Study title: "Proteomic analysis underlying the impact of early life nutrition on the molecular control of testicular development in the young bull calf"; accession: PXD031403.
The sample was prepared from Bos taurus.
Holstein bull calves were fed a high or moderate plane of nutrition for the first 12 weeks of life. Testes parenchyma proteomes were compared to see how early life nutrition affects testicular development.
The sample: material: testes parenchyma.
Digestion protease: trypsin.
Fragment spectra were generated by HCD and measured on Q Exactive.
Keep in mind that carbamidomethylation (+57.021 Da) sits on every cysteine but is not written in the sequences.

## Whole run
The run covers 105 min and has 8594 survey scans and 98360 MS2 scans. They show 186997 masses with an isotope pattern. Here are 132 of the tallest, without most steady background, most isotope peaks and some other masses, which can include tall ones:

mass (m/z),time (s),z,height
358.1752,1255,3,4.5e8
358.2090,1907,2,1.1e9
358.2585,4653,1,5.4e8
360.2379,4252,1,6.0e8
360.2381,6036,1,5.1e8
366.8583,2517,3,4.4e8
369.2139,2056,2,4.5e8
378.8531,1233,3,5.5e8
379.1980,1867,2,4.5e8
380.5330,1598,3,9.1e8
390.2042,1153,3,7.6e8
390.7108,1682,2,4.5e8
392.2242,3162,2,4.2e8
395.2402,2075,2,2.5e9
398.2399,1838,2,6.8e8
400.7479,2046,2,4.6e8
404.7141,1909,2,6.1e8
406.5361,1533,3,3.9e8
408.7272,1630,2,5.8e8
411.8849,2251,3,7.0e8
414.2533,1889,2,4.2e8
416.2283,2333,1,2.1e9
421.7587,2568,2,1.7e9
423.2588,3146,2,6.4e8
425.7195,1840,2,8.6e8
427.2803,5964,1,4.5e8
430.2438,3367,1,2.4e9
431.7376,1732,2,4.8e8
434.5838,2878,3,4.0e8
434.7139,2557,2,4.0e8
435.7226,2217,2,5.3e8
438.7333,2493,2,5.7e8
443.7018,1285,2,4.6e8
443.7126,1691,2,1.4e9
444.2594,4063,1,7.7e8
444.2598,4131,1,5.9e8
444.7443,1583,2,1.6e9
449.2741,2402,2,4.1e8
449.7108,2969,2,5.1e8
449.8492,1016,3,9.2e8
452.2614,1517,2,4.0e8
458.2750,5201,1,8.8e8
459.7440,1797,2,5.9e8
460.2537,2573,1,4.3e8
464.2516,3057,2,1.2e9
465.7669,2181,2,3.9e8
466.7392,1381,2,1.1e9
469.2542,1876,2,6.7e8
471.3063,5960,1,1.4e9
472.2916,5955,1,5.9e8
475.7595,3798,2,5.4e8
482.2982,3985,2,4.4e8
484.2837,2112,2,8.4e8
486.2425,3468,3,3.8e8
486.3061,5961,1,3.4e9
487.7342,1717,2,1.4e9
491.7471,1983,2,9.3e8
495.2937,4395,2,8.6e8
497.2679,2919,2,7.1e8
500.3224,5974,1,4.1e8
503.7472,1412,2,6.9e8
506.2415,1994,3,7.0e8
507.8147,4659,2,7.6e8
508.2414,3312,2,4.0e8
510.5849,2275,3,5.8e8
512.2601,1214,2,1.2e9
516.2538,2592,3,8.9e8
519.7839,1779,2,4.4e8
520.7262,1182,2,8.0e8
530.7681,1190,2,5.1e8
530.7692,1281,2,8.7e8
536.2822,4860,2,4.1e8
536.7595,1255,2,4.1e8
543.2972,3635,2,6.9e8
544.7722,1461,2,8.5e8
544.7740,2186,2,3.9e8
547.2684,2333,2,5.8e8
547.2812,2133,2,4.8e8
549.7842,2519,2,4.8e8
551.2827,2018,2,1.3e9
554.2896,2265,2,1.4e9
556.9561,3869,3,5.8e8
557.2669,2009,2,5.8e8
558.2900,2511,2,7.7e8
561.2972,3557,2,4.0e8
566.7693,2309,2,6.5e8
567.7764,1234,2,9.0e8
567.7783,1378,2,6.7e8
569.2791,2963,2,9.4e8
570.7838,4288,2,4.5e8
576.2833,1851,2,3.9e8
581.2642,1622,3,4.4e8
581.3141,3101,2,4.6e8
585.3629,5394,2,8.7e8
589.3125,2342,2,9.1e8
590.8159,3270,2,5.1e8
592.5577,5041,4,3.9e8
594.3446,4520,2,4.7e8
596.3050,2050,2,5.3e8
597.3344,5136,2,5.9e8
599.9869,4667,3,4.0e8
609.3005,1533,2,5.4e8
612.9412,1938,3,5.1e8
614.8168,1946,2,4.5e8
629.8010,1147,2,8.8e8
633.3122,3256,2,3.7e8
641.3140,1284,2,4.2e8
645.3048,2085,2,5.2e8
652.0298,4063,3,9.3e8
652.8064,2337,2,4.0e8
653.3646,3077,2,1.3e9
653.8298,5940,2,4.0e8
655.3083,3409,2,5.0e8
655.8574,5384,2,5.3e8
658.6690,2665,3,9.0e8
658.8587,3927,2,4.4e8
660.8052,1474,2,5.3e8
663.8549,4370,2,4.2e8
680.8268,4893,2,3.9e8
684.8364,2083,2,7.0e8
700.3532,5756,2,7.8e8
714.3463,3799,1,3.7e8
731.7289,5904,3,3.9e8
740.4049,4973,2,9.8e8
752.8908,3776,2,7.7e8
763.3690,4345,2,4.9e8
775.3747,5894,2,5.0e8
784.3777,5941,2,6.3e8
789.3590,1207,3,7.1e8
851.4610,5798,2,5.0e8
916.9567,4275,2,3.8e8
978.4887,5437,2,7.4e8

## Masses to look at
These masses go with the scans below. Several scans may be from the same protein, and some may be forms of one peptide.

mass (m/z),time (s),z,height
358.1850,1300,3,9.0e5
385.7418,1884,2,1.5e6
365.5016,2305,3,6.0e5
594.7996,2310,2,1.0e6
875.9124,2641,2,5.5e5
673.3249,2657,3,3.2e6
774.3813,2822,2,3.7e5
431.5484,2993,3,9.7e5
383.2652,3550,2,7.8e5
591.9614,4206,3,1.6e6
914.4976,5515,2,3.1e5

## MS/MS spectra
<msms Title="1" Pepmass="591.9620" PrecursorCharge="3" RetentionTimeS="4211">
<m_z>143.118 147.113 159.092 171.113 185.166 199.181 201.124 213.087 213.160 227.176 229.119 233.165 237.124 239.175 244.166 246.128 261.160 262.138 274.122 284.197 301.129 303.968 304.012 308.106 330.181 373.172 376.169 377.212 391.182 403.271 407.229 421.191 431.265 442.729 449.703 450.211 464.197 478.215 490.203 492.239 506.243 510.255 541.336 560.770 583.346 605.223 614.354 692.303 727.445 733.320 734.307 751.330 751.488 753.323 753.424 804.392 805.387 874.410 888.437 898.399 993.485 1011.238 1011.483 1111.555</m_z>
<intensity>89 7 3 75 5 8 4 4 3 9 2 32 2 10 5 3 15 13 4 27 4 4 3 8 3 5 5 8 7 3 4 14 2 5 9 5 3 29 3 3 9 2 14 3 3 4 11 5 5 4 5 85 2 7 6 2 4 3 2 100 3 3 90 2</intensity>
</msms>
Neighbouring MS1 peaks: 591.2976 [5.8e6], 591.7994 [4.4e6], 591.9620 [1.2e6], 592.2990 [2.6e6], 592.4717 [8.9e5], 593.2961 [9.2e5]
Assignments:
ion	m/z
y1	147.113
y2	244.166
b2	301.129
y7++	377.212
b3	464.197
y5	541.336
b5	692.303
y7	753.424
b6	805.387
b7-H2O	874.410
Possible sequences:
- YHYLDLSEPDPSLPK, 0.90
Probable second peptide in the scan: AVLFCLSEDK/2 at m/z 591.30, with b2 171.113, y2 262.138, b3 284.197, y3 391.182, b4 431.265, y4 478.215, y6 751.330, y7 898.399, y8 1011.483

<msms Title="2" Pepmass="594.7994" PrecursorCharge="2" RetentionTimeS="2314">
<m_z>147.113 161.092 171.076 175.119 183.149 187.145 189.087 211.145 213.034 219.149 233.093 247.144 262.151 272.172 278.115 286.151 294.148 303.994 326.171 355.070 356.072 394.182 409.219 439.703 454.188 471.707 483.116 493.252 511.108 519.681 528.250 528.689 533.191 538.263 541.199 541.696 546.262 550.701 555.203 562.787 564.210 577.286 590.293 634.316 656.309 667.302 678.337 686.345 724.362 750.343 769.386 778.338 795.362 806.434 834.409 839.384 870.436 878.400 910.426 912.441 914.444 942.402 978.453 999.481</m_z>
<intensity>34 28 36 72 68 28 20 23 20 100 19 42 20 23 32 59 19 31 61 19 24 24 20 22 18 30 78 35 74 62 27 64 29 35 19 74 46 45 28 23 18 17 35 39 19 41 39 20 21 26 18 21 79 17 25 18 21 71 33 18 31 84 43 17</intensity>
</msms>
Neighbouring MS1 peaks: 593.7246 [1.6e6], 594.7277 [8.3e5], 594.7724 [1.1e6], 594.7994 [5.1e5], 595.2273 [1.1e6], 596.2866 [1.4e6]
Assignments:
ion	m/z
y1	147.113
a2	183.149
b2	211.145
y2	294.148
b3	326.171
b7-NH3	678.337
y7-CH4SO	686.345
y7	750.343
y9	978.453
Possible sequences:
- PLDLAQGAEM(+15.99)K, 0.55

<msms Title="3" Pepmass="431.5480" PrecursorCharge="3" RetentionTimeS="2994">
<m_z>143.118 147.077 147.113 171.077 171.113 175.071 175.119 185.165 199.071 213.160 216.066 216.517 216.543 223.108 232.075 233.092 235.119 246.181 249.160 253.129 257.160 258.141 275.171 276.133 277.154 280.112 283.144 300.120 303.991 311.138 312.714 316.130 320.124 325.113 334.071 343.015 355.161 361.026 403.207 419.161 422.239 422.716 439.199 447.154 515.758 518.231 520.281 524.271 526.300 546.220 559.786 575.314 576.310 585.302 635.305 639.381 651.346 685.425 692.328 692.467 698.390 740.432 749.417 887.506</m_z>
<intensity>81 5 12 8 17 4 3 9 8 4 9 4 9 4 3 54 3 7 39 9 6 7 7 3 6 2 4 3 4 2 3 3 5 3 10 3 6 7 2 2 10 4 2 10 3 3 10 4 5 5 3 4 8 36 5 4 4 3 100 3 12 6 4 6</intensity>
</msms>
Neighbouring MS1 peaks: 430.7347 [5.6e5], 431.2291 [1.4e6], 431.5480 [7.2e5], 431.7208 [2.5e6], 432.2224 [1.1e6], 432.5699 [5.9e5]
Assignments:
ion	m/z
a2	147.077
y1	147.113
b2	175.071
y8-NH3++	515.758
y8++	524.271
y4	526.300
y9++	559.786
y5	639.381
y6	740.432
y7	887.506
Possible sequences:
- SSACFTLHELK, 0.90

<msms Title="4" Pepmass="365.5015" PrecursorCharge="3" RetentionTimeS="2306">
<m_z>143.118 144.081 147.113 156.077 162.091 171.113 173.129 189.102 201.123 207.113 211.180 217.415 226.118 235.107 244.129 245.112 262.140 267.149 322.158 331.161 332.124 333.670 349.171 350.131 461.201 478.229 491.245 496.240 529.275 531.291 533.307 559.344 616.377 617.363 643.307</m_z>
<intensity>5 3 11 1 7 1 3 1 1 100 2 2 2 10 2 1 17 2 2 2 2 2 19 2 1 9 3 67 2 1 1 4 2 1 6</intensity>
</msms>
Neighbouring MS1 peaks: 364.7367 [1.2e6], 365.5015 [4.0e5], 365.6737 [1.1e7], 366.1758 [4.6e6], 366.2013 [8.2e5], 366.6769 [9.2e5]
Assignments:
ion	m/z
y1	147.113
Possible sequences:
- DQADHFSFK, 0.50
- DQAHDFSFK, 0.05

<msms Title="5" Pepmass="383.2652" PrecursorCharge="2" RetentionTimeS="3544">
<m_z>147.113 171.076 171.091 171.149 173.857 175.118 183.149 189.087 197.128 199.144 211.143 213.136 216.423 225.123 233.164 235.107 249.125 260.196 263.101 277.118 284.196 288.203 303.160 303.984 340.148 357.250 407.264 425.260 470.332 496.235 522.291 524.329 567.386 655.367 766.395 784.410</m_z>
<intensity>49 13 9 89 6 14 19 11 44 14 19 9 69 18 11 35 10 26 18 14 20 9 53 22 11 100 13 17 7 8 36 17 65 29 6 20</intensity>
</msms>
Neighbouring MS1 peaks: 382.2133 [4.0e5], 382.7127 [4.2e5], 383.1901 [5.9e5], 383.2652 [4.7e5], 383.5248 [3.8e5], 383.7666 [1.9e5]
Assignments:
ion	m/z
y1	147.113
a2	171.149
b2	199.144
y2	260.196
y5++	284.196
y3	357.250
internal-VPLP	407.264
y4	470.332
y5	567.386
Possible sequences:
- VVPLPLK, 0.85
Probable second peptide in the scan: TDFEMVHLR/3 at m/z 383.19, with y1 175.118, y2 288.203, y3 425.260, y4 524.329, y5 655.367, y6 784.410

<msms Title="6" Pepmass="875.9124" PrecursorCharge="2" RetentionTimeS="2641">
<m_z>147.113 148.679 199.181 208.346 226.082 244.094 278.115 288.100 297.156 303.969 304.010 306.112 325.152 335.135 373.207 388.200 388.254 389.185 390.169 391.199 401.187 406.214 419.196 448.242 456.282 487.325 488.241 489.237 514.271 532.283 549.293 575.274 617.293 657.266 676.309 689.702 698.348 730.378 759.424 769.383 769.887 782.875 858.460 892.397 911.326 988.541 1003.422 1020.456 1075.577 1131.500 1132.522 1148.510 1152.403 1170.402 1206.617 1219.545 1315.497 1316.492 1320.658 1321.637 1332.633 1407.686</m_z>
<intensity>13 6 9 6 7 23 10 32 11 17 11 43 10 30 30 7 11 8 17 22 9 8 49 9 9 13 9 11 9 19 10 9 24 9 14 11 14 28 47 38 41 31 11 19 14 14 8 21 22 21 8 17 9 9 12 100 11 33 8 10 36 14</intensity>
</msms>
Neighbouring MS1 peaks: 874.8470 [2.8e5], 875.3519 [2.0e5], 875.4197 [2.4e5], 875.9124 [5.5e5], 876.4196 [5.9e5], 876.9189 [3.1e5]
Assignments:
ion	m/z
y1	147.113
a3	278.115
b3-H2O	288.100
b3	306.112
y3	373.207
a4	391.199
b4-H2O	401.187
b4	419.196
y4	488.241
b5-H2O	514.271
b5	532.283
y5	575.274
y6	676.309
y8	892.397
y9-NH3	1003.422
y9	1020.456
y10-NH3	1131.500
y10	1148.510
y11	1219.545
y12	1332.633
Possible sequences:
- SSMLIAQQTDTSDPEK, 0.99

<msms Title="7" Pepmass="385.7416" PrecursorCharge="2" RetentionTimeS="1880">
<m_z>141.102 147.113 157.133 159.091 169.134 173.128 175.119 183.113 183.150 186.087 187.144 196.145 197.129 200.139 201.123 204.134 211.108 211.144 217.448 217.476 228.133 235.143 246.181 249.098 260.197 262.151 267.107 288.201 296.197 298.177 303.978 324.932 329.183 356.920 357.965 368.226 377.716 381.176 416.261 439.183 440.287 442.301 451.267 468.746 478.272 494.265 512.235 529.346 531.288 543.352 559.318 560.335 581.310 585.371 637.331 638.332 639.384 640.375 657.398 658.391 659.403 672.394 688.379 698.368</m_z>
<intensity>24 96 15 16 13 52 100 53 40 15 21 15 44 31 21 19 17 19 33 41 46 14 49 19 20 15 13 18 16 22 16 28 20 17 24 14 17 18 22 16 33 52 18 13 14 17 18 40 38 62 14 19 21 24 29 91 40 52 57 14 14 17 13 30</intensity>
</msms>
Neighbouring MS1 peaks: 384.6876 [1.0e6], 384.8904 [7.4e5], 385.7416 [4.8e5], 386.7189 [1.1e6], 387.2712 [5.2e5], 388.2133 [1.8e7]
Assignments:
ion	m/z
y1	147.113
a2	200.139
b2-NH3	211.108
b2	228.133
y2	246.181
internal-PVV	296.197
internal-TPV	298.177
b3	329.183
y4	442.301
y5	543.352
y6-H2O	639.384
y6-NH3	640.375
y6	657.398
Possible sequences:
- LNTPVVK, 0.98

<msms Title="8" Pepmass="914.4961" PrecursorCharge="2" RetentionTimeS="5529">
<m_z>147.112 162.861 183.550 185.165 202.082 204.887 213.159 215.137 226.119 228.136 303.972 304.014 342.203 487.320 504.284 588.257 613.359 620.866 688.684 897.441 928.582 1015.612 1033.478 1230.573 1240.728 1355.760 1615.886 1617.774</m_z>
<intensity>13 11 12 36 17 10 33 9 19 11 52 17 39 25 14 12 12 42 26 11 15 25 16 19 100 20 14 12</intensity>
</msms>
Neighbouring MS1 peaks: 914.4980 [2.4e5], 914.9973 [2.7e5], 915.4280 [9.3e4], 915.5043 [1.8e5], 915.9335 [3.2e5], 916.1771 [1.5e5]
Assignments:
ion	m/z
y1	147.112
a2	185.165
b2	213.159
internal-PQ	226.119
internal-GLG	228.136
b3	342.203
y5	487.320
y13++	620.866
y10	928.582
y11	1015.612
y13	1240.728
y14	1355.760
Possible sequences:
- LVEMDPQSGTGLIGLGIK, 0.90

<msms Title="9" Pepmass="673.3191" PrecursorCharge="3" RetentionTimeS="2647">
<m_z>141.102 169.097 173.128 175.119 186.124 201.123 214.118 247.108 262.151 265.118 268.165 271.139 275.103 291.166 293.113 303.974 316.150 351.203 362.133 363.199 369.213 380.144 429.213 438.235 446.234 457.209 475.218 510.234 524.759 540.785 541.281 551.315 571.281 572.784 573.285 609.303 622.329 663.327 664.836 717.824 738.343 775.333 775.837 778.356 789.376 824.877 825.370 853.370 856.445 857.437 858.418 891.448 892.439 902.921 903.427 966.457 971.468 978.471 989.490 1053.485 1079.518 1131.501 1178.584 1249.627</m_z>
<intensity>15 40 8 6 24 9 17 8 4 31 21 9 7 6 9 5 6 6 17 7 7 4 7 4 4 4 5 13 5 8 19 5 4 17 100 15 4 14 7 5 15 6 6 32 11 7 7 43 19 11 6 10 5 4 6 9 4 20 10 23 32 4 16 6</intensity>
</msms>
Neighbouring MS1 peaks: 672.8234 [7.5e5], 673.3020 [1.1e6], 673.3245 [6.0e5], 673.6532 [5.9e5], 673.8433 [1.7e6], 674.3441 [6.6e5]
Assignments:
ion	m/z
y1	175.119
a2	186.124
b2	214.118
b3	271.139
y5	622.329
y12++	717.824
y13++	775.333
y13++ iso1	775.837
y14++	824.877
y7	856.445
y16++	902.921
y16++ iso1	903.427
y8	971.468
y9	1131.501
Possible sequences:
- NVGVVDTTTCDPHYNVAR, 0.90
Probable second peptide in the scan: EYSLDEVM(+15.99)TSR/2 at m/z 673.30, with y2 262.151, b2 293.113, y3 363.199, b3 380.144, y4 510.234, y5 609.303, y6 738.343, y7 853.370, y8 966.457, y9 1053.485

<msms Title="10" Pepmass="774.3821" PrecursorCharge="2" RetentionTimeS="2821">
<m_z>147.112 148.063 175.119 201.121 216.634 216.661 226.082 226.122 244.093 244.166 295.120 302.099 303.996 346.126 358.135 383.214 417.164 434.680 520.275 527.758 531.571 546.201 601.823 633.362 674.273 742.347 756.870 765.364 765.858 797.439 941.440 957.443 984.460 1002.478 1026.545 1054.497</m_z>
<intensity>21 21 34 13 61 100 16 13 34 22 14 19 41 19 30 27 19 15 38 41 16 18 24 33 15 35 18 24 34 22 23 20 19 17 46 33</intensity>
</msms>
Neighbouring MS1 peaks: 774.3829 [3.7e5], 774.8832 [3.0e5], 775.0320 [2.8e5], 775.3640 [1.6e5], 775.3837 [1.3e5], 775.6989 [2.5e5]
Assignments:
ion	m/z
y1	175.119
b3	346.126
y3	383.214
b4	417.164
y4	520.275
b5	546.201
y10++	601.823
y5	633.362
b6	674.273
parent-H2O++	765.364
parent-NH3++	765.858
Possible sequences:
- (+42.01)-STDAEQQLLHHAR, 0.99

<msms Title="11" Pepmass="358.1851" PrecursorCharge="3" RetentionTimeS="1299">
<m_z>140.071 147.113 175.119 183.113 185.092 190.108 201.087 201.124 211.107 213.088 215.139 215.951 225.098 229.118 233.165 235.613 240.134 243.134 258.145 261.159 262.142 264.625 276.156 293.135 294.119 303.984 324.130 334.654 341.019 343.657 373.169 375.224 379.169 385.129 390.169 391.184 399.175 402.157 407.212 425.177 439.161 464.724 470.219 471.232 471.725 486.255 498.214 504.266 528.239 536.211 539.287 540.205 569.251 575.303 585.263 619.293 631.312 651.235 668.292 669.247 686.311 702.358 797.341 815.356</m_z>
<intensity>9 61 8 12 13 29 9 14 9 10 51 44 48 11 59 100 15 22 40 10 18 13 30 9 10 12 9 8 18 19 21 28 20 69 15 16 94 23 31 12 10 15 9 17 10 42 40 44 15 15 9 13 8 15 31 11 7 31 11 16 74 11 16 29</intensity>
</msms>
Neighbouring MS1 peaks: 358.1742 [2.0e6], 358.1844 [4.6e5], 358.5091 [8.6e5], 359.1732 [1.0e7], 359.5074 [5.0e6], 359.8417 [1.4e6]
Assignments:
ion	m/z
y1	147.113
y3++	183.113
a2	215.139
b2	243.134
y8-H2O++	471.232
y8-NH3++	471.725
y6	702.358
Possible sequences:
- IEQAHEAFK, 0.70
Probable second peptide in the scan: SHCIAEVEK/3 at m/z 358.17, with b2 225.098, y2 276.156, y3 375.224, b3 385.129, b4 498.214, y4 504.266, b5 569.251, y5 575.303

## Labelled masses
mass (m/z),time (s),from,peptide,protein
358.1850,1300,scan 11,IEQAHEAFK (uncertain),"SKIC3, if the peptide is right"
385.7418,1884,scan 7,LNTPVVK,GTF3C1
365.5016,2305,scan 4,DQADHFSFK (uncertain),"GTF3C1, if the peptide is right"
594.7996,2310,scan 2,PLDLAQGAEM(+15.99)K (uncertain),"OSBPL1A, if the peptide is right"
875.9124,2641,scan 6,SSMLIAQQTDTSDPEK,RANGAP1
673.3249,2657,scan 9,NVGVVDTTTCDPHYNVAR,GTF3C1
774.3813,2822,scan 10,(+42.01)-STDAEQQLLHHAR,OSBPL1A
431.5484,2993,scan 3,SSACFTLHELK,RANGAP1
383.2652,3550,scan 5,VVPLPLK,GTF3C1
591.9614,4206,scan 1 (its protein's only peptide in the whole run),YHYLDLSEPDPSLPK,IFI47 (rests on one peptide)
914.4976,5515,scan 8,LVEMDPQSGTGLIGLGIK,SKIC3

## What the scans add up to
- Scans 3 and 6: 2 peptides of Ran GTPase-activating protein 1 (RANGAP1, A0A3Q1NF03). These scans cover residues 170-180 and 483-498 of its 617 residues.
- Scans 5, 7 and 9: 3 peptides of Ral transcription factor IIIC subunit 1 (GTF3C1, E1BNY8). These scans cover residues 305-311, 983-1000 and 1983-1989 of its 2096 residues. Scan 4 may belong here too.